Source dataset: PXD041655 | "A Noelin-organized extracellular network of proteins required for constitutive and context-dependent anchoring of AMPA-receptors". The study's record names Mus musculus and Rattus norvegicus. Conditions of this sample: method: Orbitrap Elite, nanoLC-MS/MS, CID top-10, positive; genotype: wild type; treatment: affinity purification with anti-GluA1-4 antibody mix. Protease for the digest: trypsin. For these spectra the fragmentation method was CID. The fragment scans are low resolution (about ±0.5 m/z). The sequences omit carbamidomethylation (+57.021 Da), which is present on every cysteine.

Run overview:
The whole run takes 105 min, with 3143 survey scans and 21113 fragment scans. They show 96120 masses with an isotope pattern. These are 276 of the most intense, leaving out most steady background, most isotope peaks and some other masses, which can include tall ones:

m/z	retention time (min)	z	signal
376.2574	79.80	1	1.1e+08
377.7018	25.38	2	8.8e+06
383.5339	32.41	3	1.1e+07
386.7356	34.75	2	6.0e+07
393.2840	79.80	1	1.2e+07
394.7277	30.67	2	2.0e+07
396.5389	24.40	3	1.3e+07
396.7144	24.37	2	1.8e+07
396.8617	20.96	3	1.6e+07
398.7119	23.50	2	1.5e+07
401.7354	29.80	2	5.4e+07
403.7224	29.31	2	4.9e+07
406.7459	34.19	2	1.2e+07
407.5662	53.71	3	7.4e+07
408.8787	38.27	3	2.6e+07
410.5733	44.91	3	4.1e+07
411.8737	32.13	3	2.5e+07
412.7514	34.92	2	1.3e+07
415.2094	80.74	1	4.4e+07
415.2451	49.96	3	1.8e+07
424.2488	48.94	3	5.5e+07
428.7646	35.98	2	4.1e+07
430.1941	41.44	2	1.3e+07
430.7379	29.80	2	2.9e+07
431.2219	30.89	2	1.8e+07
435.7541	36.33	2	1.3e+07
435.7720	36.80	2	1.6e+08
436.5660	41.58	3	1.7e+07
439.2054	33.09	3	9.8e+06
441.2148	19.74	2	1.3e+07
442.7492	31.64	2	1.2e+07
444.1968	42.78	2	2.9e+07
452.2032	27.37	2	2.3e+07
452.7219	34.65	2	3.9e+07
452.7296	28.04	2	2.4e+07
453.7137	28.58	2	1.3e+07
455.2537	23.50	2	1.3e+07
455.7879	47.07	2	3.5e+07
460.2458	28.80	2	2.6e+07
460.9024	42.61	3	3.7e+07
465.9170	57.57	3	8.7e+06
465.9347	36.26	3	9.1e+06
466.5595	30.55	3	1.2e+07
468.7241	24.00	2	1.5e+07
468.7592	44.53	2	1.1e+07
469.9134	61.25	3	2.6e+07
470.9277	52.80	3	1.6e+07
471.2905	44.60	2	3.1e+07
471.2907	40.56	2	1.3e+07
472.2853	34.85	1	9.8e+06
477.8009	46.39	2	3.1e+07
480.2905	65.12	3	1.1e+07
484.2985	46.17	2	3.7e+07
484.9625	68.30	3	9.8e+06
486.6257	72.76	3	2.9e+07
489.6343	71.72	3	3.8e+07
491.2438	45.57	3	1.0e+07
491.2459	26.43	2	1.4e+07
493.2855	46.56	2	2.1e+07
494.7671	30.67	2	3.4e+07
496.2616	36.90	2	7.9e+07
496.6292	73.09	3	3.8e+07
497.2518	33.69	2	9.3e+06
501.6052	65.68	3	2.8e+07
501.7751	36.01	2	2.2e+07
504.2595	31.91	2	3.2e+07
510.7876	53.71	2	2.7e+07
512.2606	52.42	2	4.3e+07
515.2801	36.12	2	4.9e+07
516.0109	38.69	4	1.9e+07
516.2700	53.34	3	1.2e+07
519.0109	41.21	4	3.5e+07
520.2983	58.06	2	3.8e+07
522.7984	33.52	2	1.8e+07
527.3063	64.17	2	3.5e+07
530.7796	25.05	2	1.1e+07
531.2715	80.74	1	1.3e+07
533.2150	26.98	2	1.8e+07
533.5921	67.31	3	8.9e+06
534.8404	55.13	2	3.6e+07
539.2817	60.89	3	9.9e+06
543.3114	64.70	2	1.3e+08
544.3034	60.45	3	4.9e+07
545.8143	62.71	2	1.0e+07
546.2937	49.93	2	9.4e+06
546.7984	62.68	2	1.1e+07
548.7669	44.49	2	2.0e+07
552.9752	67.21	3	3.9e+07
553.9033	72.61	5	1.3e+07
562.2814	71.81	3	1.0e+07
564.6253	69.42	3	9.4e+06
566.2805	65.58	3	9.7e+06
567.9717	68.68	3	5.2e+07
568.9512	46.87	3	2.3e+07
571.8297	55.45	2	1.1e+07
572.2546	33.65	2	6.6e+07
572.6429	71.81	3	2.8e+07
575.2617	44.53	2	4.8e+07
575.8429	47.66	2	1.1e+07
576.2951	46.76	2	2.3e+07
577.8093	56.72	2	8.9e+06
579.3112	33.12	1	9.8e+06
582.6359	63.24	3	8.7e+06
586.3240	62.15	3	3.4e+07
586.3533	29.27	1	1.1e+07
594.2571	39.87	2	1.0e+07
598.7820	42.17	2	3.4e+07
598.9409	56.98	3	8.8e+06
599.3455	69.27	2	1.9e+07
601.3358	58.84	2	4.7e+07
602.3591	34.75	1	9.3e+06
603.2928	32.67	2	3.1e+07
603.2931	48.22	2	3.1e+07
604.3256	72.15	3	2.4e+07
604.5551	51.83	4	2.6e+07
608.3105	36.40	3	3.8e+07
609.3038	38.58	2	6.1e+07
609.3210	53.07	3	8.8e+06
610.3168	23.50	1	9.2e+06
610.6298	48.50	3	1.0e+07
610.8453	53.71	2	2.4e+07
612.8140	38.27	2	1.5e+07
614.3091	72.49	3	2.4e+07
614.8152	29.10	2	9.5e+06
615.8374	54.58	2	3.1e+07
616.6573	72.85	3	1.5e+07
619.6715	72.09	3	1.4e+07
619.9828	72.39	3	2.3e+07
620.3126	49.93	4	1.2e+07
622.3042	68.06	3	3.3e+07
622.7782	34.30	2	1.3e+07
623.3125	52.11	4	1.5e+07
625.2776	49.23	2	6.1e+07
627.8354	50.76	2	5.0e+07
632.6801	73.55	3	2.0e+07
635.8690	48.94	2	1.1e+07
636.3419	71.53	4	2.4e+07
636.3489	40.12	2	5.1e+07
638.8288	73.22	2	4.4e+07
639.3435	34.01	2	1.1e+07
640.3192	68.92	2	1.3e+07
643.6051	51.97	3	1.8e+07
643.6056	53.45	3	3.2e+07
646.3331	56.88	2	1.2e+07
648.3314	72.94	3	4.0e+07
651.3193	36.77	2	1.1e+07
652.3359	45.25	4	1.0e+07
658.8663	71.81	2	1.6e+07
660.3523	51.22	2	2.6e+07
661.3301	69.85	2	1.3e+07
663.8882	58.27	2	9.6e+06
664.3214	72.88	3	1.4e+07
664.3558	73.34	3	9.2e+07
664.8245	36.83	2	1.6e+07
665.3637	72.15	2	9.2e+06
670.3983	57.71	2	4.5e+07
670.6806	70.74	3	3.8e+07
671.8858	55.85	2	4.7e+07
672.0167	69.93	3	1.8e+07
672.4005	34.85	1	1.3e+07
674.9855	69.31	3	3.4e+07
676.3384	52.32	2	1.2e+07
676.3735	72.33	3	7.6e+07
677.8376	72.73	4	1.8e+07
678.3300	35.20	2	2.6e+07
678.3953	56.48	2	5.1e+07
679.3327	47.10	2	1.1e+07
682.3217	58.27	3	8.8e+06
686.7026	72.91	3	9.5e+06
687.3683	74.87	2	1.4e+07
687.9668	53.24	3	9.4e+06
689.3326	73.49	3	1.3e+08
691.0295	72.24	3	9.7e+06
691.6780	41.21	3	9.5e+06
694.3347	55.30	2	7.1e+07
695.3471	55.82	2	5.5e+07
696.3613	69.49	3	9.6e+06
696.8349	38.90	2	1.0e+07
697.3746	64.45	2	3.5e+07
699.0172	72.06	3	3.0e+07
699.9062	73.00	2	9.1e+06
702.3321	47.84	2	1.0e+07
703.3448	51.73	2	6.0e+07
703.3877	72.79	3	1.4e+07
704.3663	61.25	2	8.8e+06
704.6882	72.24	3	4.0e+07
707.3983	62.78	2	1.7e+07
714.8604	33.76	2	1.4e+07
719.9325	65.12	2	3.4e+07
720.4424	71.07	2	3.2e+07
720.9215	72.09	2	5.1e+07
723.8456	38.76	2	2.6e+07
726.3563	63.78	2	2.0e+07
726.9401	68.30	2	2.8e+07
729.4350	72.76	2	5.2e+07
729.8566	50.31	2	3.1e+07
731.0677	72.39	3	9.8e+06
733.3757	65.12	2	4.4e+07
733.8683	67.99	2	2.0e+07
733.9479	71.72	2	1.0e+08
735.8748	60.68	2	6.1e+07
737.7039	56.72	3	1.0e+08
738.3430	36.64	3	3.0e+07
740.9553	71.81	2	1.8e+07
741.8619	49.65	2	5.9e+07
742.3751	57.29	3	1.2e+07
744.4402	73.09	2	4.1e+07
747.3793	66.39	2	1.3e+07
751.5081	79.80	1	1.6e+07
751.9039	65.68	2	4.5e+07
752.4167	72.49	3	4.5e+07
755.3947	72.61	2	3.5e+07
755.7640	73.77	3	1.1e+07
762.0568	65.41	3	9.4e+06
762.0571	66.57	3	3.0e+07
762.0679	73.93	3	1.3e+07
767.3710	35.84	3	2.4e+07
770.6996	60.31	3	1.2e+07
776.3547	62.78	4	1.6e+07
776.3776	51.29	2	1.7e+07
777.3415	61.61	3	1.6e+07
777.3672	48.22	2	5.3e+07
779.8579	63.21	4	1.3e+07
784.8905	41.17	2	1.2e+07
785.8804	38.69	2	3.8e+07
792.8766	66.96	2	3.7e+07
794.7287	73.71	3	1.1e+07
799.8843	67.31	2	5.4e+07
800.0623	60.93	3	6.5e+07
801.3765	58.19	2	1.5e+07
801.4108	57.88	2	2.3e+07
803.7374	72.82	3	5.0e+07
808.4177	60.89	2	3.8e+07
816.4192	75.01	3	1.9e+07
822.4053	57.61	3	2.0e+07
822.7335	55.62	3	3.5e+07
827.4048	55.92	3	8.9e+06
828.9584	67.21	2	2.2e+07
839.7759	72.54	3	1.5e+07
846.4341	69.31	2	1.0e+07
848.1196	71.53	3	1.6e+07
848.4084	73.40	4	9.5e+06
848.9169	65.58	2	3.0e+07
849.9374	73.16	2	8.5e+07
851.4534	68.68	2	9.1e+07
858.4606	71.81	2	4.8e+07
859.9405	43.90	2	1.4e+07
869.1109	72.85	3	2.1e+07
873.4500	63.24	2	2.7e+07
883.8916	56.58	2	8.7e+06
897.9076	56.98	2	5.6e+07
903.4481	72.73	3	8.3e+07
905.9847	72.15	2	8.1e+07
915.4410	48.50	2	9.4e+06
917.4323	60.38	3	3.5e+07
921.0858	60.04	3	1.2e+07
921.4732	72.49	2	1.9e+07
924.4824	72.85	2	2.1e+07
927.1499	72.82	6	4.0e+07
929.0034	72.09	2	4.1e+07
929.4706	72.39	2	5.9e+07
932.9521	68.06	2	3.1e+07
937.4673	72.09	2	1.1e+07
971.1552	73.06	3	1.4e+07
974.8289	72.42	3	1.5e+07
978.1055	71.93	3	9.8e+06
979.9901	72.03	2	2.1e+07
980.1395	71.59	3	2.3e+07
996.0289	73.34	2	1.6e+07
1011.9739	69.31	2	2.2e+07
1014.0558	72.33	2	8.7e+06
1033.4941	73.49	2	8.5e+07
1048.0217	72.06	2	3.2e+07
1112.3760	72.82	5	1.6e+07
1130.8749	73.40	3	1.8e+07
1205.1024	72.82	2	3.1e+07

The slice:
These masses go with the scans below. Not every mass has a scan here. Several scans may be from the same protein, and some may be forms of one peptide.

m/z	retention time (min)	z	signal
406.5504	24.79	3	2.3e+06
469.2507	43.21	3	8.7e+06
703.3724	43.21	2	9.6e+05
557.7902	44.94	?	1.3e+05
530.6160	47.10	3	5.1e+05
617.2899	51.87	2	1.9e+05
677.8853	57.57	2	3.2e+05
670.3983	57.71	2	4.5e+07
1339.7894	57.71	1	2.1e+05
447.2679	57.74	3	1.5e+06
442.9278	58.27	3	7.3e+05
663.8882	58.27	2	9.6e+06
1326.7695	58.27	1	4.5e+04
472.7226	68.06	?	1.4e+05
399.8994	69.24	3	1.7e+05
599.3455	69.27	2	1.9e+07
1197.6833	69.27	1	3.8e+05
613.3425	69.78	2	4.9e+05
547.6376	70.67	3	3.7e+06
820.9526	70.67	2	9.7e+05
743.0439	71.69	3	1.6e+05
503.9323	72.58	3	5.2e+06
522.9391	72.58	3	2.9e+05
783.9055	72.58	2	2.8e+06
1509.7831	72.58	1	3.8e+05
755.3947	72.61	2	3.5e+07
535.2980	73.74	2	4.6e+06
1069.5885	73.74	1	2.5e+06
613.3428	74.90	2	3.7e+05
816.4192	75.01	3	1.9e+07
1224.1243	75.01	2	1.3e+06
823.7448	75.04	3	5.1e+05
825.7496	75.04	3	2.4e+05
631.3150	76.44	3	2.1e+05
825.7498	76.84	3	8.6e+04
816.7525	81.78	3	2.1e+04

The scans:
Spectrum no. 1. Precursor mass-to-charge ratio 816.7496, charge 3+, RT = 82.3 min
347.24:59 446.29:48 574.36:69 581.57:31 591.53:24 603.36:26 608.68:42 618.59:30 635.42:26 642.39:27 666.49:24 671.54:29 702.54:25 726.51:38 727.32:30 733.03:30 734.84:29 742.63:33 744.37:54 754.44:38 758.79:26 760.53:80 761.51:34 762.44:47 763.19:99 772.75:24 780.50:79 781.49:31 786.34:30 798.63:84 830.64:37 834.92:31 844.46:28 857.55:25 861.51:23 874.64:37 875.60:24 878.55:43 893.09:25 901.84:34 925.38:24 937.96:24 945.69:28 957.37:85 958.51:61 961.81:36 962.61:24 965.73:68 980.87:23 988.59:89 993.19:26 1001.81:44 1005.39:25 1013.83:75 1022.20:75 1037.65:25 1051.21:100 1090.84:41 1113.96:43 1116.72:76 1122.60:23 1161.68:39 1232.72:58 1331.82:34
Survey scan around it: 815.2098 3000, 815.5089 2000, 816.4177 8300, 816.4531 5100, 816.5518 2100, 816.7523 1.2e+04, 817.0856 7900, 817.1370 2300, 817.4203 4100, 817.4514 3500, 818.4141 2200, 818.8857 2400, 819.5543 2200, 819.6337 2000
Peak annotations:
ion	m/z
y3 +TAR	347.24
y4 +V	446.29
y5 +Q	574.36
y6 +W	760.53
y7 +N	874.64
y8 +N	988.59
y9 +Q	1116.72
y13^2+	744.37
y16^2+ +AIM	901.84
y17^2+ +Q	965.73
y18^2+ +L	1022.20
b8	830.64
b11 +MEA	1161.68
b11^2+	581.57
b12 +A	1232.72
b13 +V	1331.82
b13^2+	666.49
b16^2+ +QNN	844.46
b17^2+ +W	937.96
b18^2+ +Q	1001.81
b19^2+ +V	1051.21
y6 M+1	761.51
y7 M+1	875.60
Candidate: GFSILQAIMEAAVQNNWQVTAR selected as M+1, 0.75; GFSILQAIMEAAVQ[Deamidated]NNWQVTAR, 0.10
From: Glutamate receptor 3 (Gria3, Q9Z2W9)

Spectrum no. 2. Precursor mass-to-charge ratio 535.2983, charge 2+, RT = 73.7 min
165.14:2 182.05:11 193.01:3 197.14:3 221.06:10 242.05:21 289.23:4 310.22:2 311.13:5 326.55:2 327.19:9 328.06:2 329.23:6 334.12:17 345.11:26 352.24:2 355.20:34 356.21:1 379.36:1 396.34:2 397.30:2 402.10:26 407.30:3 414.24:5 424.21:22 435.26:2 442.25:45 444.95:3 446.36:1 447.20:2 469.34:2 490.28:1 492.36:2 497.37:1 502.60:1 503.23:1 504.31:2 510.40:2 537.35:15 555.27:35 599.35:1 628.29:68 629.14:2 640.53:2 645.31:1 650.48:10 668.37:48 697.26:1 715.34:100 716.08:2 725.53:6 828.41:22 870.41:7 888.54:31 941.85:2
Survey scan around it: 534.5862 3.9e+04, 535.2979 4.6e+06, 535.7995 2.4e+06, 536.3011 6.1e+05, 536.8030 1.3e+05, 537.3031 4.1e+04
Peak annotations:
ion	m/z
y1 +Y	182.05
y2 +Y	345.11
y3 +G	402.10
y5 +LL	628.29
y6 +S	715.34
y7 +L	828.41
b3 +GAI	242.05
b4 +L	355.20
b5 +S	442.25
b6 +L	555.27
b7 +L	668.37
b8 +G	725.53
b9 +Y	888.54
b5-H2O	424.21
b6-H2O	537.35
b7-H2O	650.48
b9-H2O	870.41
a5	414.24
a4 or y2-H2O	327.19
b4 M+1	356.21
y5 M+1	629.14
Candidate: GAILSLLGYY, 0.99
From: Glutamate receptor 3 (Gria3, Q9Z2W9)

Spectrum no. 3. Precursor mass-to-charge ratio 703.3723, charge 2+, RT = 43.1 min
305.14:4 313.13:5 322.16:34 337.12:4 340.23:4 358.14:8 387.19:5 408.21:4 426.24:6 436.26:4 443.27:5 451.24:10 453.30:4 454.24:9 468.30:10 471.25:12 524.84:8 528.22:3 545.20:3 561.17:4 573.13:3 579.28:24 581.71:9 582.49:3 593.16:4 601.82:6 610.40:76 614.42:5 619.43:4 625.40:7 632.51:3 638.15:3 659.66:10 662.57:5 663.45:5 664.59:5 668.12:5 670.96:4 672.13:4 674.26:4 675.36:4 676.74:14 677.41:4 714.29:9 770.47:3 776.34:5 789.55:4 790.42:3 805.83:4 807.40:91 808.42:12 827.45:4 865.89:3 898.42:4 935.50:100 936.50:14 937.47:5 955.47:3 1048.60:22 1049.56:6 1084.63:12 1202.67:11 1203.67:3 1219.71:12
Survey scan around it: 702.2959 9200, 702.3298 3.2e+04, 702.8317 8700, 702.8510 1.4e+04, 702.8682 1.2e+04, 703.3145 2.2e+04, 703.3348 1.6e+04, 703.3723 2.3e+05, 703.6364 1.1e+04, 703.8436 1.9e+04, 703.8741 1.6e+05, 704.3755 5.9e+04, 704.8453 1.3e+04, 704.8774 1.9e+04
Peak annotations:
ion	m/z
y2 +FR	322.16
y3 +E	451.24
y4 +Q	579.28
y6 +DI	807.40
y7 +K	935.50
y7^2+	468.30
y8 +I	1048.60
y8^2+	524.84
y9^2+ +N	581.71
y10 +G	1219.71
y10^2+	610.40
b4	358.14
b5 +I	471.25
b7 +KD	714.29
b8 +I	827.45
b9 +Q	955.47
b10 +E	1084.63
y2-NH3	305.14
y10-NH3	1202.67
b4-H2O	340.23
b5-H2O	453.30
b5-NH3	454.24
a5	443.27
y6 M+1	808.42
y7 M+1	936.50
y8 M+1	1049.56
Candidate: SVGNIKDIQEFR, 0.99
From: Glutamate receptor 3 (Gria3, Q9Z2W9)

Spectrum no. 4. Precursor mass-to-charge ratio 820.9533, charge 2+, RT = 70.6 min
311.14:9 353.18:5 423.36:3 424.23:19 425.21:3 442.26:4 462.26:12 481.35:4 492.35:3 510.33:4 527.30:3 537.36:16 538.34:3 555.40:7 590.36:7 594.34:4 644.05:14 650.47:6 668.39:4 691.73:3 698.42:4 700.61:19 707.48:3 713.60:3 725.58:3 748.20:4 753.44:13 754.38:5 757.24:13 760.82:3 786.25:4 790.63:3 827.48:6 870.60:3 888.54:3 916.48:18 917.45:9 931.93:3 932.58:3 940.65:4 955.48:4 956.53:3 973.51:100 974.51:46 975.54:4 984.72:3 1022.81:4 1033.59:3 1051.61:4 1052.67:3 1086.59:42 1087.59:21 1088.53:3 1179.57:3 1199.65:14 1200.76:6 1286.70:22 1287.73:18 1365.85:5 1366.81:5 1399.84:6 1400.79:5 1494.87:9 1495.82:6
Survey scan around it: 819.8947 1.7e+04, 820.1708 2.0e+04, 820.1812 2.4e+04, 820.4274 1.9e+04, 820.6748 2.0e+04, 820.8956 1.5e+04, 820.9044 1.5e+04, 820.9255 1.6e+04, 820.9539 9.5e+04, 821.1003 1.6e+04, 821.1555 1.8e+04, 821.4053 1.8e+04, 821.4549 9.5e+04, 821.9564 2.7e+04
Compared with scan 2, the neutral mass is about 571.31 Da heavier. The peaks in common include that scan's b5, b6, b7, b8 and b9. Moved by the same mass: that scan's y1 to 753.44 (y5 here), y2 to 916.48 (y6 here), y3 to 973.51 (y7 here), y5 to 1199.65 (y9 here), y6 to 1286.70 (y10 here).
Peak annotations:
ion	m/z
y3 +WEK	462.26
y4 +K	590.36
y5 +Y	753.44
y6 +Y	916.48
y7 +G	973.51
y8 +L	1086.59
y9 +L	1199.65
y10 +S	1286.70
y10^2+	644.05
y11 +L	1399.84
y11^2+	700.61
y12^2+ +I	757.24
b5	442.26
b6 +L	555.40
b7 +L	668.39
b8 +G	725.58
b9 +Y	888.54
b10 +Y	1051.61
b11 +K	1179.57
b12 +W	1365.85
b13 +E	1494.87
y7-H2O	955.48
b5-H2O	424.23
b6-H2O	537.36
b7-H2O	650.47
b8-H2O	707.48
b9-H2O	870.60
b10-H2O	1033.59
a6	527.30
b5-H2O M+1	425.21
y5 M+1	754.38
y6 M+1	917.45
y7 M+1	974.51
b10 M+1	1052.67
y8 M+1	1087.59
y9 M+1	1200.76
y10 M+1	1287.73
b12 M+1	1366.81
y11 M+1	1400.79
Candidate: GAILSLLGYYKWEK, 0.99
From: Glutamate receptor 3 (Gria3, Q9Z2W9)

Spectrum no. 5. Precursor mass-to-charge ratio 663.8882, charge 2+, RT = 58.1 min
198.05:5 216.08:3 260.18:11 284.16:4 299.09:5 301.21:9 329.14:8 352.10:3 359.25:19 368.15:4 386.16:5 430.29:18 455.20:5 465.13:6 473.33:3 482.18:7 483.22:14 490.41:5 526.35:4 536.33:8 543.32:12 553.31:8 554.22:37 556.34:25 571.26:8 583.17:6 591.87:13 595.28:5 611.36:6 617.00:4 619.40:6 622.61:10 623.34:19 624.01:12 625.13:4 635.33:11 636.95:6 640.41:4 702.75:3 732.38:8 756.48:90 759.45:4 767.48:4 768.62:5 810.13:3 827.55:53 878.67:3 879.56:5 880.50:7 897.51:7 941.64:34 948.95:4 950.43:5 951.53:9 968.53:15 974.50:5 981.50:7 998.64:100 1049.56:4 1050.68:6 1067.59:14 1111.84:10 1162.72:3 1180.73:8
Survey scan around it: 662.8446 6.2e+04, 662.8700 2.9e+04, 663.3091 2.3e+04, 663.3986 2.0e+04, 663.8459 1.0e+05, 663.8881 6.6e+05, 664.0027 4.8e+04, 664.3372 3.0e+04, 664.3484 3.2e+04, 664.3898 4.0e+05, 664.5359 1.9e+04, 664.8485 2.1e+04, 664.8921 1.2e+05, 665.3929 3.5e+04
Peak annotations:
ion	m/z
y2 +LK	260.18
y3 +V	359.25
y4 +A	430.29
y5 +L	543.32
y7 +VN	756.48
y8 +A	827.55
y9 +N	941.64
y10 +G	998.64
y11 +L	1111.84
y11^2+	556.34
y12^2+ +A	591.87
y13^2+ +S	635.33
b3 +GSA	216.08
b4 +L	329.14
b5 +G	386.16
b7 +NA	571.26
b10 +VNL	897.51
b11 +A	968.53
b12 +V	1067.59
b13 +L	1180.73
y5-NH3	526.35
y6-NH3	640.41
y10-NH3	981.50
b3-H2O	198.05
b5-H2O	368.15
b6-H2O	482.18
b6-NH3	483.22
b7-H2O	553.31
b7-NH3	554.22
b10-H2O	879.56
b10-NH3	880.50
b11-H2O	950.43
b11-NH3	951.53
b12-H2O	1049.56
b13-H2O	1162.72
a4	301.21
Candidate: GSALGNAVNLAVLK, 0.99
From: a variant or close relative of Glutamate receptor 3 (Gria3, Q9Z2W9)

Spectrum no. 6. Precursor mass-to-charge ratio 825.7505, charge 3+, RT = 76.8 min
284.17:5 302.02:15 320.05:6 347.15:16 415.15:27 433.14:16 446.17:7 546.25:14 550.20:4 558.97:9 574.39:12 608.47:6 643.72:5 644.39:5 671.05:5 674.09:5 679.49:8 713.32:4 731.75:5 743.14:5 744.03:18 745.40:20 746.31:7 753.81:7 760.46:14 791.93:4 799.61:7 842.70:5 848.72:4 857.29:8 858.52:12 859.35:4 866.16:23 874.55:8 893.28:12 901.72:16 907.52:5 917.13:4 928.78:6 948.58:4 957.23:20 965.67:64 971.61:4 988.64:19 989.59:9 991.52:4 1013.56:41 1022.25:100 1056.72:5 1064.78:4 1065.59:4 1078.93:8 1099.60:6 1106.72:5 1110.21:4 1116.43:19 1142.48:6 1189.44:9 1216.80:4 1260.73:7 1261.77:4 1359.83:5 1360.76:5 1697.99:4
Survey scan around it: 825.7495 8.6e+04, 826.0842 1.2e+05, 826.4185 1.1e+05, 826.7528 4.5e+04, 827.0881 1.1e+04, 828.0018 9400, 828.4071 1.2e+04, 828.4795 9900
Peak annotations:
ion	m/z
y3 +TAR	347.15
y4 +V	446.17
y5 +Q	574.39
y6 +W	760.46
y7 +N	874.55
y8 +N	988.64
y9 +Q	1116.43
y9^2+	558.97
y10^2+ +V	608.47
y11^2+ +A	643.72
y12^2+ +A	679.49
y13^2+ +E	744.03
y15^2+ +IM	866.16
y16^2+ +A	901.72
y17^2+ +Q	965.67
y18^2+ +L	1022.25
y19^2+ +I	1078.93
b3 +[Formyl]-GFS	320.05
b4 +I	433.14
b5 +L	546.25
b7 +QA	745.40
b11	1189.44
b12 +A	1260.73
b13 +V	1359.83
y9-NH3	1099.60
y16-NH3^2+	893.28
b3-H2O	302.02
b4-H2O	415.15
b20-H2O^2+	1106.72
b8 or b16^2+	858.52
b7 M+1	746.31
b12 M+1	1261.77
b13 M+1	1360.76
Candidate: [Formyl]-GFSILQAIMEAAVQNNWQVTAR, 0.75; GFS[Formyl]ILQAIMEAAVQNNWQVTAR, 0.15
From: Glutamate receptor 3 (Gria3, Q9Z2W9)

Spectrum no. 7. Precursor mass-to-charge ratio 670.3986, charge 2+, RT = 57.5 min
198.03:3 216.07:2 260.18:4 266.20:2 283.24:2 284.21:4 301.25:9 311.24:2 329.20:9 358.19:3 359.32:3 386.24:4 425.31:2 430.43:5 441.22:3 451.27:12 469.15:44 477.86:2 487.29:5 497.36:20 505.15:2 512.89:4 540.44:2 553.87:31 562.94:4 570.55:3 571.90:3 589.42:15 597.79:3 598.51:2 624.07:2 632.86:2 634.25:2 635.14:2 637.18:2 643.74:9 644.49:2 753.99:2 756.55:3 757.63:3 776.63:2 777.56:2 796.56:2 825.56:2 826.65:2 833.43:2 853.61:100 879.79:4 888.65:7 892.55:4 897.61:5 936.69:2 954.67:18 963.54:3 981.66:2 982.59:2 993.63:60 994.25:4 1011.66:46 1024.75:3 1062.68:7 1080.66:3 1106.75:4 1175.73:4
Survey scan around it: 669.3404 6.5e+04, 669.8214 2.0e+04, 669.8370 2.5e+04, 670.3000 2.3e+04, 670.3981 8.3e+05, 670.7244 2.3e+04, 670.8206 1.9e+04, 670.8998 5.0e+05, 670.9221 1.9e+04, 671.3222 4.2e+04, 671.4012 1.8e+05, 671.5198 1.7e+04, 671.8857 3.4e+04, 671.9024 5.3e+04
Peak annotations:
ion	m/z
y2 +LK	260.18
y3 +V	359.32
y4 +A	430.43
y7 +VNL	756.55
y8 +P	853.61
y9 +T	954.67
y9^2+	477.86
y10 +G	1011.66
y11^2+ +L	562.94
y12^2+ +A	598.51
b4	329.20
b5 +G	386.24
b6 +T	487.29
b11	981.66
b12 +V	1080.66
y9-H2O	936.69
y10-H2O	993.63
y10-H2O^2+	497.36
y11-H2O	1106.75
y11-H2O^2+	553.87
y12-H2O^2+	589.42
b3-H2O	198.03
b4-H2O	311.24
b10-H2O	892.55
b11-H2O	963.54
b12-H2O	1062.68
b13-H2O	1175.73
a4	301.25
a5	358.19
b6-H2O or y9-H2O^2+	469.15
b11 M+1	982.59
Candidate: GSALGTPVNLAVLK, 0.99
From: a variant or close relative of Glutamate receptor 3 (Gria3, Q9Z2W9)

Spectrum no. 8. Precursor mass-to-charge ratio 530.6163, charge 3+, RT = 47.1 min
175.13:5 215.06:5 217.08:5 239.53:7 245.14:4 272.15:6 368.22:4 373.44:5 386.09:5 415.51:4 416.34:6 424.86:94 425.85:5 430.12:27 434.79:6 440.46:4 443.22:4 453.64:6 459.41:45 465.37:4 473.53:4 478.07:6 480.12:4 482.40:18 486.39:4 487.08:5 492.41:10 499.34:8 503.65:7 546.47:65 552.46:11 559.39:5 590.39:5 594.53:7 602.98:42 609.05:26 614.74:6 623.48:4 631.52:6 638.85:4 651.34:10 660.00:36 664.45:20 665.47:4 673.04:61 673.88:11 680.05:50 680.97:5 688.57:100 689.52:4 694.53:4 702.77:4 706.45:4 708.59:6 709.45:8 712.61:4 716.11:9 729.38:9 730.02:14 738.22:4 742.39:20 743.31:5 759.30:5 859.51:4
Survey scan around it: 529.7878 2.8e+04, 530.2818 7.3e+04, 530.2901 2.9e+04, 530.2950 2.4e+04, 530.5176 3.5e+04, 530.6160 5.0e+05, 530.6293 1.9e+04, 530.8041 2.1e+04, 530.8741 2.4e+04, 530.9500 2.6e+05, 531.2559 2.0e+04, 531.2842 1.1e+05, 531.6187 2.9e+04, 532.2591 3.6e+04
Peak annotations:
ion	m/z
y1 +R	175.13
y6^2+	424.86
y7^2+ +D	482.40
y8^2+ +K	546.47
y9^2+ +I	602.98
y10^2+ +N	660.00
y11^2+ +G	688.57
y11^3+	459.41
b2 +[Formyl]-SV	215.06
b3 +G	272.15
b4 +N	386.09
b5 +I	499.34
b7 +KD	742.39
b9^2+ or y12^3+	492.41
y10-NH3^2+ or y10-H2O^2+	651.34
y12-NH3^2+ or y12-H2O^2+	729.38
b7 M+1	743.31
Candidate: [Formyl]-SVGNIKDIQEFRR, 0.60; S[Formyl]VGNIKDIQEFRR, 0.25
From: Glutamate receptor 3 (Gria3, Q9Z2W9)

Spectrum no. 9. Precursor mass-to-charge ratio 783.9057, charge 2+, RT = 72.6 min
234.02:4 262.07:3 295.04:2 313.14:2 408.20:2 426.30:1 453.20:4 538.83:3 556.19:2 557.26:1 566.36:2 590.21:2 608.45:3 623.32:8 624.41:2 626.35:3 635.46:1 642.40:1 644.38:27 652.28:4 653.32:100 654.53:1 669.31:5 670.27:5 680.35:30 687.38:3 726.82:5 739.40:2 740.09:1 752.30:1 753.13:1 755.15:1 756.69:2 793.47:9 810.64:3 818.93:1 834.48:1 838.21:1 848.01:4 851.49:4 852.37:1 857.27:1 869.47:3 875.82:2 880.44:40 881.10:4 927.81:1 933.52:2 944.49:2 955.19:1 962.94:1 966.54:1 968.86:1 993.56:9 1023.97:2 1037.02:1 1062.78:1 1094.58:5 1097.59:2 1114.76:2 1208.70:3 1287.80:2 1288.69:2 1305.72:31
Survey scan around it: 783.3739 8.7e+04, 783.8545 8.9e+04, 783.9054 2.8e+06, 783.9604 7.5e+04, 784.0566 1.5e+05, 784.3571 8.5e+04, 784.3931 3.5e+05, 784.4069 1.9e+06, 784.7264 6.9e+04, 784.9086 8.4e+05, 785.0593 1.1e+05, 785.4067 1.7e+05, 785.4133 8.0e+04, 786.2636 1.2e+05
Peak annotations:
ion	m/z
y3 +FMR	453.20
y5 +GL	623.32
y6 +G	680.35
y7 +I	793.47
y8 +S	880.44
y9 +I	993.56
y10 +T	1094.58
y11 +N	1208.70
y12 +P	1305.72
y12^2+	653.32
y13^2+ +F	726.82
b3 +GGF	262.07
b7	687.38
b10 +SIG	944.49
y10-H2O^2+	538.83
y12-H2O^2+	644.38
b7-H2O	669.31
b7-NH3	670.27
b9-H2O	869.47
a3	234.02
y5 M+1	624.41
Candidate: GGFPNTISIGGLFMR, 0.99
From: Glutamate receptor 3 (Gria3, Q9Z2W9)

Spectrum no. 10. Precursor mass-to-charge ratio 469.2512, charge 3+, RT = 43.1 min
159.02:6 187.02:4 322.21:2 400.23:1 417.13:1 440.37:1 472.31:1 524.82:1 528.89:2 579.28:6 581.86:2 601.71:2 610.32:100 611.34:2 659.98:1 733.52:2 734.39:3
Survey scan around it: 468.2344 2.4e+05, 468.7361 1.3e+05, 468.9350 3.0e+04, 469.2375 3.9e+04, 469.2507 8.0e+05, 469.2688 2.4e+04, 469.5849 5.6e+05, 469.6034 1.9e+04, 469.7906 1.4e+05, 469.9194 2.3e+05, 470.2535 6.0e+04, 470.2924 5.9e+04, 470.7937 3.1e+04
The same neutral mass as scan 3, in a different charge state and at about the same time. The peaks in common include scan 3's y2, y4 and y10^2+.
Peak annotations:
ion	m/z
y2 +FR	322.21
y4 +QE	579.28
y10^2+	610.32
b2 +SV	187.02
a2	159.02
Candidate: SVGNIKDIQEFR, 0.99
From: Glutamate receptor 3 (Gria3, Q9Z2W9)

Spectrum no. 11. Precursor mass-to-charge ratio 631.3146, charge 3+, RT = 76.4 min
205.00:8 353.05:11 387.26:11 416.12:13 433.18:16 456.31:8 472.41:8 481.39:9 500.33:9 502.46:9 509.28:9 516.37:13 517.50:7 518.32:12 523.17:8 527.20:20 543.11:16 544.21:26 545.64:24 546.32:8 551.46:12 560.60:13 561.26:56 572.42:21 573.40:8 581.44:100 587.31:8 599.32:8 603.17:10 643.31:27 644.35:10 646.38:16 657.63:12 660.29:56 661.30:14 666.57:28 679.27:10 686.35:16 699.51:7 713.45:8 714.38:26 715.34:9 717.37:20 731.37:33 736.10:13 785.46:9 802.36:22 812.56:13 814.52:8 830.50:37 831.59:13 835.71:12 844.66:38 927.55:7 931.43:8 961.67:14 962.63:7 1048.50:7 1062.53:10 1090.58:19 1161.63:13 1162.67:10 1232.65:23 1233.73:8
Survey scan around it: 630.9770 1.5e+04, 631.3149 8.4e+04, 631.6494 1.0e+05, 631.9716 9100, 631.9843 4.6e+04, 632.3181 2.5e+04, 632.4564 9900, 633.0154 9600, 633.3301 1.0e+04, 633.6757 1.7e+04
Peak annotations:
ion	m/z
y3 +NNW	433.18
y4 +Q	561.26
y5 +V	660.29
y6 +A	731.37
y7 +A	802.36
y8 +E	931.43
y9 +M	1062.53
b5	518.32
b6 +Q	646.38
b7 +A	717.37
b8 +I	830.50
b9 +M	961.67
b9^2+	481.39
b10 +E	1090.58
b11 +A	1161.63
b11^2+	581.44
b12 +A	1232.65
b13^2+ +V	666.57
b16^2+ +QNN	844.66
y4-NH3	544.21
y5-NH3	643.31
y6-H2O	713.45
y6-NH3	714.38
b4-H2O	387.26
b5-H2O	500.33
b7-H2O	699.51
b9-H2O^2+	472.41
b11-H2O^2+	572.42
y1 or b2	205.00
b8^2+ or y3-NH3	416.12
y5-NH3 M+1	644.35
y5 M+1	661.30
y6-NH3 M+1	715.34
b8 M+1	831.59
b9 M+1	962.63
b11 M+1	1162.67
b12 M+1	1233.73
Candidate: GFSILQAIMEAAVQNNW, 0.99
From: Glutamate receptor 3 (Gria3, Q9Z2W9)

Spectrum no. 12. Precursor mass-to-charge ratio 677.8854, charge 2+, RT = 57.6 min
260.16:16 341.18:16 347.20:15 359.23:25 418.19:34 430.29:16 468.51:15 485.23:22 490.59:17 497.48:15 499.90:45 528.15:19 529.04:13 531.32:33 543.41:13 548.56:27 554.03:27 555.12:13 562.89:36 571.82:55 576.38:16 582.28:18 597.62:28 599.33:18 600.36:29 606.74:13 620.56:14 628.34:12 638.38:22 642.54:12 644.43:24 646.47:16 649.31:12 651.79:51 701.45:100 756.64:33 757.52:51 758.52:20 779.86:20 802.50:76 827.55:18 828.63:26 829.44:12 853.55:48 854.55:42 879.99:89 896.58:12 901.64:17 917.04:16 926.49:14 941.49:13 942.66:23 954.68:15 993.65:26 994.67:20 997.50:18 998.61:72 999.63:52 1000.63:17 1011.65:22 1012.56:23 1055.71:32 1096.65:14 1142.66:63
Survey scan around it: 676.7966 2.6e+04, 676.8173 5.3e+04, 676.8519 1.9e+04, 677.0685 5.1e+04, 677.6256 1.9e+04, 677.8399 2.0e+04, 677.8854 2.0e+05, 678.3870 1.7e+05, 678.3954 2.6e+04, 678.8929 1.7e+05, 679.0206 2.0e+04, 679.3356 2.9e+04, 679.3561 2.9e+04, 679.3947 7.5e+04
Peak annotations:
ion	m/z
y2 +LK	260.16
y3 +V	359.23
y4 +A	430.29
y5 +L	543.41
y7 +VN	756.64
y8 +A	827.55
y9 +N	941.49
y10 +G	998.61
y10^2+	499.90
b6	528.15
b7 +A	599.33
y3-H2O	341.18
b7-NH3	582.28
y10 M+1	999.63
Candidate: GS[Formyl]ALGNAVNLAVLK, 0.35
From: a variant or close relative of Glutamate receptor 3 (Gria3, Q9Z2W9), if the peptide is right

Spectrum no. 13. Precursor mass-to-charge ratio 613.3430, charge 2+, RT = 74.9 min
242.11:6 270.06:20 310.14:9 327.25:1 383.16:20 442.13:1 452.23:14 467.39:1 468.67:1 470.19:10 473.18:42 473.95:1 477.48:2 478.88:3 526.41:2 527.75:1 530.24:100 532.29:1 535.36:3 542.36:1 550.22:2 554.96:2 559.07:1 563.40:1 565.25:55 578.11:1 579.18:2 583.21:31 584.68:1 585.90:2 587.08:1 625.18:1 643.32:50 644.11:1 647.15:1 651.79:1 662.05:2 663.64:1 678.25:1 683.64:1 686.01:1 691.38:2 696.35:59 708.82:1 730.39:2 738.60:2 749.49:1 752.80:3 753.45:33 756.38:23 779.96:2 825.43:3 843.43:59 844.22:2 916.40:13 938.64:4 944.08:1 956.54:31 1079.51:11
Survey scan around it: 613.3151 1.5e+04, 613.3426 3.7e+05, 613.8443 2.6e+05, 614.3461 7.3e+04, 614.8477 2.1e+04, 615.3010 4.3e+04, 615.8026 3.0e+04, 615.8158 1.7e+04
Peak annotations:
ion	m/z
y2 +YK	310.14
y3 +Y	473.18
y4 +G	530.24
y5 +L	643.32
y6 +L	756.38
y7 +S	843.43
y8 +L	956.54
y8^2+	478.88
y9^2+ +I	535.36
b3 +[Formyl]-GAI	270.06
b4 +L	383.16
b5 +S	470.19
b6 +L	583.21
b7 +L	696.35
b8 +G	753.45
b9 +Y	916.40
b10 +Y	1079.51
y7-H2O	825.43
y8-H2O	938.64
y9-H2O^2+	526.41
b5-H2O	452.23
b6-H2O	565.25
a3	242.11
Candidate: [Formyl]-GAILSLLGYYK, 0.90
From: Glutamate receptor 3 (Gria3, Q9Z2W9)

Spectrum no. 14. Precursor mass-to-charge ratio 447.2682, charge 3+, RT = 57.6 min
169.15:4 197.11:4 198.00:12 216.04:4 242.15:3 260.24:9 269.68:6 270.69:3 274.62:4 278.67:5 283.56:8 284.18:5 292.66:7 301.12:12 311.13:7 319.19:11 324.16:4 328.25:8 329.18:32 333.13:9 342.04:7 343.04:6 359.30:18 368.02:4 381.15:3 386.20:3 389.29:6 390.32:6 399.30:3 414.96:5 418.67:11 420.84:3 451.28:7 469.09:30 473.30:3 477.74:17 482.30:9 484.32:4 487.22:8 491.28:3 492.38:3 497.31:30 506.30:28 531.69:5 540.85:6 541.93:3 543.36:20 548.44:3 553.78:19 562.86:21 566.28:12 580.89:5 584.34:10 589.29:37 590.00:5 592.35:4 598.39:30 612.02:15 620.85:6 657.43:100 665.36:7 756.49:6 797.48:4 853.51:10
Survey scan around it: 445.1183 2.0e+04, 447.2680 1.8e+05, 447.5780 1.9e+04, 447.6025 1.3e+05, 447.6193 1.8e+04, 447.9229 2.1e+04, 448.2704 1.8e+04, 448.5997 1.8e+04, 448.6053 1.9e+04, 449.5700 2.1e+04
Same neutral mass as scan 7, at another charge and at about the same time. Shared peaks include that scan's b6, y2, y3, y7, y8, y9^2+, y11^2+ and y12^2+.
Peak annotations:
ion	m/z
y2 +LK	260.24
y3 +V	359.30
y5 +LA	543.36
y6 +N	657.43
y7 +V	756.49
y8 +P	853.51
y9^2+ +T	477.74
y10^2+ +G	506.30
y11^2+ +L	562.86
y12^2+ +A	598.39
b3 +GSA	216.04
b4 +L	329.18
b5 +G	386.20
b6 +T	487.22
b7 +P	584.34
b7^2+	292.66
b9 +VN	797.48
b9^2+	399.30
b11^2+ +LA	491.28
b12^2+ +V	540.85
y2-H2O	242.15
y10-H2O^2+	497.31
b3-H2O	198.00
b4-H2O	311.13
b7-H2O	566.28
b8-H2O	665.36
b8-H2O^2+	333.13
b11-H2O^2+	482.30
Candidate: GSALGTPVNLAVLK, 0.99
From: a variant or close relative of Glutamate receptor 3 (Gria3, Q9Z2W9)

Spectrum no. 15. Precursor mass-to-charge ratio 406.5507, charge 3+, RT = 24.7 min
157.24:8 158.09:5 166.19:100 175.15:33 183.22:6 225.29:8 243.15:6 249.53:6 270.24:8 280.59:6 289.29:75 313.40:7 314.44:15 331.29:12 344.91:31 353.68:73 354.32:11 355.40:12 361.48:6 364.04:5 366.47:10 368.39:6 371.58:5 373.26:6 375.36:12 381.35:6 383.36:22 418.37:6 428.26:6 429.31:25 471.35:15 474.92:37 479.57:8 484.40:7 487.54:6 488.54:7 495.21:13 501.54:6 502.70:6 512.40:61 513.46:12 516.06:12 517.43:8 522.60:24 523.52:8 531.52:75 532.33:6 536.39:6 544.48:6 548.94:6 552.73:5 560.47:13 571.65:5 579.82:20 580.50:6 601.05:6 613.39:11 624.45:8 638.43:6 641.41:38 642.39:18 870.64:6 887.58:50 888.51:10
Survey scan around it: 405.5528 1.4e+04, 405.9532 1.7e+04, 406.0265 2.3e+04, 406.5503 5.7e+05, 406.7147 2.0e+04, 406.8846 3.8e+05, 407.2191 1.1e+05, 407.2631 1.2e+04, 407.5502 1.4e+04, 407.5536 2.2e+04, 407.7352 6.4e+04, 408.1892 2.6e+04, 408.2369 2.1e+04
Peak annotations:
ion	m/z
y1 +R	175.15
y2 +R	331.29
y2^2+	166.19
y4^2+ +MD	289.29
y5^2+ +E	353.68
y6^2+ +E	418.37
y7^2+ +I	474.92
y8^2+ +I	531.52
b2 +RI	270.24
b3 +I	383.36
b4 +E	512.40
b5 +E	641.41
b7 +MD	887.58
y3-H2O	428.26
y3-NH3	429.31
y5-H2O^2+	344.91
b5-NH3	624.45
a3	355.40
b8^2+ or y8-H2O^2+	522.60
b4 M+1	513.46
b5 M+1	642.39
b7 M+1	888.51
Candidate: RIIEEMDRR, 0.99
From: Glutamate receptor 3 (Gria3, Q9Z2W9)

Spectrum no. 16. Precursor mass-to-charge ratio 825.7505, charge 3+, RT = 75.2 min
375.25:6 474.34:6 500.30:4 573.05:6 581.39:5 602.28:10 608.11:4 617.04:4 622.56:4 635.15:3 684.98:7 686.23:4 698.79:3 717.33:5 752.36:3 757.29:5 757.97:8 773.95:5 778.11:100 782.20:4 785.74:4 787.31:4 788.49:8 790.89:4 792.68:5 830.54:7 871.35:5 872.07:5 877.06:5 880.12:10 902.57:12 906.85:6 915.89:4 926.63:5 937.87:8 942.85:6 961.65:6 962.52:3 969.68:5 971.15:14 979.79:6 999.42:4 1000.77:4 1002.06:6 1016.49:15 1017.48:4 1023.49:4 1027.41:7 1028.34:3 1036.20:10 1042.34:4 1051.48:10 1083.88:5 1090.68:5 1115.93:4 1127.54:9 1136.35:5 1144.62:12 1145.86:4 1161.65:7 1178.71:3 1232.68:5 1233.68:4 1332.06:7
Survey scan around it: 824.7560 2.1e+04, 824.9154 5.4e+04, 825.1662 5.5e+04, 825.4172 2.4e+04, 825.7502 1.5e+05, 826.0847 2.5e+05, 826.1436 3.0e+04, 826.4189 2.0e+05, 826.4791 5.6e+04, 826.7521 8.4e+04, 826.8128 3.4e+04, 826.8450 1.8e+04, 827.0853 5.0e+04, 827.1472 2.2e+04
Relative to scan 11, the neutral mass is about 583.31 Da heavier. Recurring here: scan 11's b8, b9, b10, b11, b11^2+ and b12. Shifted by that mass: that scan's y3 to 1016.49 (y8 here), y4 to 1144.62 (y9 here).
Peak annotations:
ion	m/z
y3 +T[Formyl]AR	375.25
y4 +V	474.34
y5 +Q	602.28
y6 +W	788.49
y7 +N	902.57
y8 +N	1016.49
y9 +Q	1144.62
y13^2+	757.97
y15^2+ +IM	880.12
y18^2+ +LQA	1036.20
b8	830.54
b9 +M	961.65
b10 +E	1090.68
b11 +A	1161.65
b11^2+	581.39
b12 +A	1232.68
b19^2+	1051.48
y9-NH3	1127.54
b5-H2O	500.30
b15-H2O^2+	778.11
b9 M+1	962.52
y8 M+1	1017.48
b12 M+1	1233.68
Candidate: GFSILQAIMEAAVQNNWQVT[Formyl]AR, 0.85
From: Glutamate receptor 3 (Gria3, Q9Z2W9)

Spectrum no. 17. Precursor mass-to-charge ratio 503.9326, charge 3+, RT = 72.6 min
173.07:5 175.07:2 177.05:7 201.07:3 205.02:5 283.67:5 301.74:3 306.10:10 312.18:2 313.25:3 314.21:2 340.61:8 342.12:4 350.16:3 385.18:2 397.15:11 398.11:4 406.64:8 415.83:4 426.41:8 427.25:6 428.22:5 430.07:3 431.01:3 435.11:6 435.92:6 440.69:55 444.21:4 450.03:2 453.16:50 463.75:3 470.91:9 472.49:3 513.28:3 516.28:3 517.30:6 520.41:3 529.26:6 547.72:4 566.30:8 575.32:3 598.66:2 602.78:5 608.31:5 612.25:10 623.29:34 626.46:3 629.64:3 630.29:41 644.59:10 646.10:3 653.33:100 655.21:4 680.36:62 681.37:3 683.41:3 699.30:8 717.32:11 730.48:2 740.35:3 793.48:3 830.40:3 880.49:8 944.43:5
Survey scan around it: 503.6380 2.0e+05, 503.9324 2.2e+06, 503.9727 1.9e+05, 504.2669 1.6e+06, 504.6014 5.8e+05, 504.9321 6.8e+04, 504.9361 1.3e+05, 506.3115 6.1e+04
Compared with scan 9, this peptide measures about 57.02 Da lighter. The two peak together, so the shorter may have broken off the longer in the ion source. Shared peaks include that scan's y3, y5, y6, y7, y8 and y12^2+. Shifted by that mass: that scan's b3 to 205.02 (b2 here), b7 to 630.29 (b6 here).
Peak annotations:
ion	m/z
y1 +R	175.07
y2 +M	306.10
y3 +F	453.16
y4 +L	566.30
y5 +G	623.29
y6 +G	680.36
y6^2+	340.61
y7 +I	793.48
y7^2+	397.15
y8 +S	880.49
y8^2+	440.69
y12^2+	653.33
b2 +GF	205.02
b5 +PNT	517.30
b6 +I	630.29
b7 +S	717.32
b8 +I	830.40
b9^2+ +G	444.21
b10 +G	944.43
b11^2+ +L	529.26
b12^2+ +F	602.78
y12-H2O^2+	644.59
b6-H2O	612.25
b7-H2O	699.30
b8-H2O^2+	406.64
a2	177.05
y6 M+1	681.37
Candidate: GFPNTISIGGLFMR, 0.99
From: Glutamate receptor 3 (Gria3, Q9Z2W9)

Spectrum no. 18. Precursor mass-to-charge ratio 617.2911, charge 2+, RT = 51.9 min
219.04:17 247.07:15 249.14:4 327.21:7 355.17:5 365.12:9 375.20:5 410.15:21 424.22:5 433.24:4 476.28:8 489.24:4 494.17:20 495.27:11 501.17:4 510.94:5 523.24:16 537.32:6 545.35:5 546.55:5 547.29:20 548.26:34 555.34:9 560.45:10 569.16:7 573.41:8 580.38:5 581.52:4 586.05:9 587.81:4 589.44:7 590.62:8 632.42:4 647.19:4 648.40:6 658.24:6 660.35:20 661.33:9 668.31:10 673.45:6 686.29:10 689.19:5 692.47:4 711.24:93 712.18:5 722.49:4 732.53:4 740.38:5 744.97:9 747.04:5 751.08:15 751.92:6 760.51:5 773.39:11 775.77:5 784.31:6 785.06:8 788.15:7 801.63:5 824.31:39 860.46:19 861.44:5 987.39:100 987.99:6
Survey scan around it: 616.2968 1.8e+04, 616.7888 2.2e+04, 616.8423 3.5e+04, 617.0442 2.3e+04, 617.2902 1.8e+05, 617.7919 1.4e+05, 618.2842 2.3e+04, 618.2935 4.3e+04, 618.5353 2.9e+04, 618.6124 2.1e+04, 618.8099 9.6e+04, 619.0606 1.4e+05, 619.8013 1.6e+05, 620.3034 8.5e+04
Peak annotations:
ion	m/z
y3 +T[Formyl]ER	433.24
y4 +D	548.26
y5 +Y	711.24
y6 +L	824.31
y7 +Y	987.39
y7^2+	494.17
b2 +FV	247.07
b3 +Y	410.15
b4 +L	523.24
b5 +Y	686.29
b5-H2O	668.31
a2	219.04
y5 M+1	712.18
Candidate: FVYLYDT[Formyl]ER, 0.85
From: Glutamate receptor 3 (Gria3, Q9Z2W9)

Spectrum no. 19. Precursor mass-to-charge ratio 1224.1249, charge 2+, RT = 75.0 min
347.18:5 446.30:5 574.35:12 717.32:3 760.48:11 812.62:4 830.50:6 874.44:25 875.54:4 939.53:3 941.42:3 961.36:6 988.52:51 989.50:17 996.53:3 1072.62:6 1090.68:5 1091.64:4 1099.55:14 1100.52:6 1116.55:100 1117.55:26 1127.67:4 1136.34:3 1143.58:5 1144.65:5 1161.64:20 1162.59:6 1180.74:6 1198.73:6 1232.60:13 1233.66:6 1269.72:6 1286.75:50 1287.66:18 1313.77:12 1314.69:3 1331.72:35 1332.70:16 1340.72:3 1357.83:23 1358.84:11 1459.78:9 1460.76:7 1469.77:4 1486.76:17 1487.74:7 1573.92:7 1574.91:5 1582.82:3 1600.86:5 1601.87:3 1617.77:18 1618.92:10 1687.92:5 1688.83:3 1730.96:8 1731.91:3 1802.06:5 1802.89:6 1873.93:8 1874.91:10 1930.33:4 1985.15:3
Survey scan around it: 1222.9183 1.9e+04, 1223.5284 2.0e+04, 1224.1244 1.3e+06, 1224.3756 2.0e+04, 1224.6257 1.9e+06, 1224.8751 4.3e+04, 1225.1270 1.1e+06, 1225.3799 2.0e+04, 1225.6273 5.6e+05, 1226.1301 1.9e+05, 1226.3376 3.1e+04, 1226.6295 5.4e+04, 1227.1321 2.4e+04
Compared with scan 16, the neutral mass is about 27.99 Da lighter. Shared peaks include scan 16's b8, b10, b11 and b12. Moved by the same mass: scan 16's y3 to 347.18, y4 to 446.30, y5 to 574.35, y6 to 760.48, y7 to 874.44.
Peak annotations:
ion	m/z
y3 +TAR	347.18
y4 +V	446.30
y5 +Q	574.35
y6 +W	760.48
y7 +N	874.44
y8 +N	988.52
y9 +Q	1116.55
y11 +AV	1286.75
y12 +A	1357.83
y13 +E	1486.76
y14 +M	1617.77
y15 +I	1730.96
y16 +A	1802.06
b7	717.32
b8 +I	830.50
b10 +ME	1090.68
b11 +A	1161.64
b12 +A	1232.60
b13 +V	1331.72
b14 +Q	1459.78
b15 +N	1573.92
b16 +N	1687.92
b17 +W	1873.93
y9-NH3	1099.55
y10-NH3	1198.73
y11-NH3	1269.72
y12-NH3	1340.72
y13-NH3	1469.77
y14-NH3	1600.86
b8-H2O	812.62
b10-H2O	1072.62
b11-H2O	1143.58
b11-NH3	1144.65
b13-H2O	1313.77
y7 M+1	875.54
y8 M+1	989.50
b10 M+1	1091.64
y9-NH3 M+1	1100.52
y9 M+1	1117.55
b11 M+1	1162.59
b12 M+1	1233.66
y11 M+1	1287.66
b13 M+1	1332.70
y12 M+1	1358.84
b14 M+1	1460.76
y13 M+1	1487.74
b15 M+1	1574.91
y14-NH3 M+1	1601.87
y14 M+1	1618.92
b16 M+1	1688.83
y15 M+1	1731.91
y16 M+1	1802.89
b17 M+1	1874.91
Candidate: GFSILQAIMEAAVQNNWQVTAR, 0.99
From: Glutamate receptor 3 (Gria3, Q9Z2W9)

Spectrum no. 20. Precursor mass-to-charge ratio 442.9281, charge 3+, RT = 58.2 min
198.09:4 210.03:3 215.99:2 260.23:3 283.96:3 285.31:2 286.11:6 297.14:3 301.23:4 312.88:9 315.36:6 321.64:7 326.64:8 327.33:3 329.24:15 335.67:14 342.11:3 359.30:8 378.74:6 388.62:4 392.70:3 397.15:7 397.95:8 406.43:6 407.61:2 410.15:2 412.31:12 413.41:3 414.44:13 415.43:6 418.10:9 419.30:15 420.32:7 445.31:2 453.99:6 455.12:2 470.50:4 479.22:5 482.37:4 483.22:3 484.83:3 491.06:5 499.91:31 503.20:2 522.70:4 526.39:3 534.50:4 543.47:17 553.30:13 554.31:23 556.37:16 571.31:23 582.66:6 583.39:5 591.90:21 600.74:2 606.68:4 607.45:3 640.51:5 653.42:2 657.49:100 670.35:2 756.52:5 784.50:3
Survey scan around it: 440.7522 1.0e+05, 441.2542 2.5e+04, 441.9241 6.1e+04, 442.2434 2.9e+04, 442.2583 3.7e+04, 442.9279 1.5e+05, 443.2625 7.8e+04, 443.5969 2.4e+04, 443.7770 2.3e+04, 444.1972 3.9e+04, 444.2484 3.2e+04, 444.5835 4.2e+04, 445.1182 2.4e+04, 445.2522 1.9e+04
The same neutral mass as scan 5, at another charge and at about the same time. Recurring here: scan 5's b4, b7, y2, y3, y5, y7, y11^2+ and y12^2+.
Peak annotations:
ion	m/z
y2 +LK	260.23
y3 +V	359.30
y5 +LA	543.47
y6 +N	657.49
y7 +V	756.52
y8^2+ +A	414.44
y10^2+ +GN	499.91
y11^2+ +L	556.37
y12^2+ +A	591.90
b4	329.24
b7 +GNA	571.31
b8 +V	670.35
b8^2+	335.67
b9 +N	784.50
y4-H2O	412.31
b3-H2O	198.09
b7-H2O	553.30
b7-NH3	554.31
b8-H2O^2+	326.64
Candidate: GSALGNAVNLAVLK, 0.99
From: a variant or close relative of Glutamate receptor 3 (Gria3, Q9Z2W9)

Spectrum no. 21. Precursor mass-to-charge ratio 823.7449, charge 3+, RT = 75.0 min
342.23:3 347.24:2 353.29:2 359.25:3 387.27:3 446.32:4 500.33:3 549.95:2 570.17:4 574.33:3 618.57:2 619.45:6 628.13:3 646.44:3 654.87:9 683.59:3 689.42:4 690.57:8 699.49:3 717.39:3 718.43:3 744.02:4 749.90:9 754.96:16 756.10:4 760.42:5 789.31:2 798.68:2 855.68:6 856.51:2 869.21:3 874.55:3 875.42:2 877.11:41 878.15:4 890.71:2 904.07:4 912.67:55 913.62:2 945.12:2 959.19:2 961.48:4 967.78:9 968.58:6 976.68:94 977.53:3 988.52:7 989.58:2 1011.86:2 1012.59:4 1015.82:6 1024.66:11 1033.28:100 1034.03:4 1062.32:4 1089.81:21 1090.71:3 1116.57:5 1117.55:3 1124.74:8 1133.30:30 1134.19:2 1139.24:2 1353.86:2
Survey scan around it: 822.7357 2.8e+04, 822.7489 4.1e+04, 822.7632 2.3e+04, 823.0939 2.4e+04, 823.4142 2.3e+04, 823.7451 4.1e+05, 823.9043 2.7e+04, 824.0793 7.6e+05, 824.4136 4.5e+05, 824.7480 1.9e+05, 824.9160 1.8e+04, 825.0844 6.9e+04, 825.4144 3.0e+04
Peak annotations: -
Candidate: no reliable match

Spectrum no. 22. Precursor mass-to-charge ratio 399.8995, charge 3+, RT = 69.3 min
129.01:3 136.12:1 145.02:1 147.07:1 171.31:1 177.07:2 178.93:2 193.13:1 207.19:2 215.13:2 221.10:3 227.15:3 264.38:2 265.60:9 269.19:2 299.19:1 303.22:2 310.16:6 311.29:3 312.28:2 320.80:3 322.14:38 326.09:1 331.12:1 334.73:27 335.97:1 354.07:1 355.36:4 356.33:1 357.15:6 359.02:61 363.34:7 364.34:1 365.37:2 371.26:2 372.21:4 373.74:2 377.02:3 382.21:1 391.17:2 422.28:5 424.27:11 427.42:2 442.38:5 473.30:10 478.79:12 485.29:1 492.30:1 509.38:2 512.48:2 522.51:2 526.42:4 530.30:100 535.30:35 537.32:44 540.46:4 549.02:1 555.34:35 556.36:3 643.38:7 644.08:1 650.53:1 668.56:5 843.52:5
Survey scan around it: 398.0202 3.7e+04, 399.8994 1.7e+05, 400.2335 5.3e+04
Compared with scan 13, this peptide measures about 27.99 Da lighter. Recurring here: scan 13's y2, y3, y4, y5, y7, y8^2+ and y9^2+. Moved by the same mass: scan 13's b4 to 355.36, b5 to 442.38, b6 to 555.34, b7 to 668.56.
Peak annotations:
ion	m/z
y2 +YK	310.16
y3 +Y	473.30
y4 +G	530.30
y4^2+	265.60
y5 +L	643.38
y5^2+	322.14
y7 +SL	843.52
y7^2+	422.28
y8^2+ +L	478.79
y9^2+ +I	535.30
b2 +GA	129.01
b4 +IL	355.36
b5 +S	442.38
b6 +L	555.34
b7 +L	668.56
b7^2+	334.73
b8^2+ +G	363.34
b5-H2O	424.27
b6-H2O	537.32
b4 M+1	356.33
b6 M+1	556.36
Candidate: GAILSLLGYYK, 0.99
From: Glutamate receptor 3 (Gria3, Q9Z2W9)

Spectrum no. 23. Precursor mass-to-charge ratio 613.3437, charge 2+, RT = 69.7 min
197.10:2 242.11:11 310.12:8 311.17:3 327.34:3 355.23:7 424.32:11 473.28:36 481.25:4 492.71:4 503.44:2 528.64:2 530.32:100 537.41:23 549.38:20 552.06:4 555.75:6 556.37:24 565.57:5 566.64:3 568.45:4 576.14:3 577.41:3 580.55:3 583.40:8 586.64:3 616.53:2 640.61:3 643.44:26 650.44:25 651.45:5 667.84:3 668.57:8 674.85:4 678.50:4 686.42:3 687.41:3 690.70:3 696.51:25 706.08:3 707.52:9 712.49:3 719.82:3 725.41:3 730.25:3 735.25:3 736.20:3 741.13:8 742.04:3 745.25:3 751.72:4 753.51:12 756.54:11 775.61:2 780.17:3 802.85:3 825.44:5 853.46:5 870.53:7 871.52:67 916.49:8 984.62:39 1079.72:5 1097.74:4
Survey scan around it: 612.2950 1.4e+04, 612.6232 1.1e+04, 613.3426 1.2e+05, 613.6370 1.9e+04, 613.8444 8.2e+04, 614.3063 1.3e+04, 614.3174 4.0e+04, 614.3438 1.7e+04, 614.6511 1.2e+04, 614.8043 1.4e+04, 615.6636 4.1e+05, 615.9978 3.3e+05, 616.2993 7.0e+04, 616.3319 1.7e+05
The same precursor as scan 13, but 5 min earlier. A modification may sit on another residue here, which would move the fragments between the two sites. The peaks in common include that scan's b7, b8, b9, y2, y3, y4, y5 and y6.
Peak annotations:
ion	m/z
y2 +YK	310.12
y3 +Y	473.28
y4 +G	530.32
y5 +L	643.44
y6 +L	756.54
y7 +S[Formyl]	871.52
y8 +L	984.62
y9 +I	1097.74
y9^2+	549.38
b3 +GAI	242.11
b4 +L	355.23
b6 +S[Formyl]L	583.40
b7 +L	696.51
b8 +G	753.51
b9 +Y	916.49
y7-H2O	853.46
b7-H2O	678.50
a4	327.34
a7	668.57
Candidate: GAILS[Formyl]LLGYYK, 0.90
From: Glutamate receptor 3 (Gria3, Q9Z2W9)

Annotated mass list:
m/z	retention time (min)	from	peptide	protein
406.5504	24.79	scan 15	RIIEEMDRR	Gria3
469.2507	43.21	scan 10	SVGNIKDIQEFR	Gria3
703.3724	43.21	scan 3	SVGNIKDIQEFR	Gria3
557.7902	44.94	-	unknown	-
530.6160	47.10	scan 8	[Formyl]-SVGNIKDIQEFRR (site uncertain)	Gria3
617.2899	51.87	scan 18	FVYLYDT[Formyl]ER	Gria3
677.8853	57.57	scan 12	GS[Formyl]ALGNAVNLAVLK (only a guess)	a variant or close relative of Gria3, if the peptide is right
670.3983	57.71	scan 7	GSALGTPVNLAVLK	a variant or close relative of Gria3
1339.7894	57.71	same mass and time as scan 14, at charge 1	GSALGTPVNLAVLK	a variant or close relative of Gria3
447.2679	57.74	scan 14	GSALGTPVNLAVLK	a variant or close relative of Gria3
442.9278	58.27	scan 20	GSALGNAVNLAVLK	a variant or close relative of Gria3
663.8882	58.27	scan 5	GSALGNAVNLAVLK	a variant or close relative of Gria3
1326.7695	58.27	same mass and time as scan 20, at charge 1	GSALGNAVNLAVLK	a variant or close relative of Gria3
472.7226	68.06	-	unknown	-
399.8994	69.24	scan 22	GAILSLLGYYK	Gria3
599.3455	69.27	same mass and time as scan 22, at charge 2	GAILSLLGYYK	Gria3
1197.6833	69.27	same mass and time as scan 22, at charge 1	GAILSLLGYYK	Gria3
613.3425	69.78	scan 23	GAILS[Formyl]LLGYYK	Gria3
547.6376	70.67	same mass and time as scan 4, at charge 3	GAILSLLGYYKWEK	Gria3
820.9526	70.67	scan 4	GAILSLLGYYKWEK	Gria3
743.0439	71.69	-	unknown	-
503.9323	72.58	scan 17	GFPNTISIGGLFMR	Gria3
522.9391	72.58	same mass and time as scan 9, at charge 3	GGFPNTISIGGLFMR	Gria3
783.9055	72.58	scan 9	GGFPNTISIGGLFMR	Gria3
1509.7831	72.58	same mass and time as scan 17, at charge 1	GFPNTISIGGLFMR	Gria3
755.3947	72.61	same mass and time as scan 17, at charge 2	GFPNTISIGGLFMR	Gria3
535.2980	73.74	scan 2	GAILSLLGYY	Gria3
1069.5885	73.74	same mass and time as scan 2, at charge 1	GAILSLLGYY	Gria3
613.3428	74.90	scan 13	[Formyl]-GAILSLLGYYK	Gria3
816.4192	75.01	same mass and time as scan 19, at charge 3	GFSILQAIMEAAVQNNWQVTAR	Gria3
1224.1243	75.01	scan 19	GFSILQAIMEAAVQNNWQVTAR	Gria3
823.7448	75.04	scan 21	unknown	-
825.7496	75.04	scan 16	GFSILQAIMEAAVQNNWQVT[Formyl]AR	Gria3
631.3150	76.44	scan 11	GFSILQAIMEAAVQNNW	Gria3
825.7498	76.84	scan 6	[Formyl]-GFSILQAIMEAAVQNNWQVTAR (site uncertain)	Gria3
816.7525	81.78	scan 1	GFSILQAIMEAAVQNNWQVTAR selected as M+1 (uncertain)	Gria3

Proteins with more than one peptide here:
- Scans 1, 2, 3, 4, 5, 6, 7, 8, 9, 10, 11, 13, 14, 15, 16, 17, 18, 19, 20, 22 and 23: 13 peptides of Glutamate receptor 3 (Gria3, Q9Z2W9) or of its close relatives. Scan 12 may belong here too.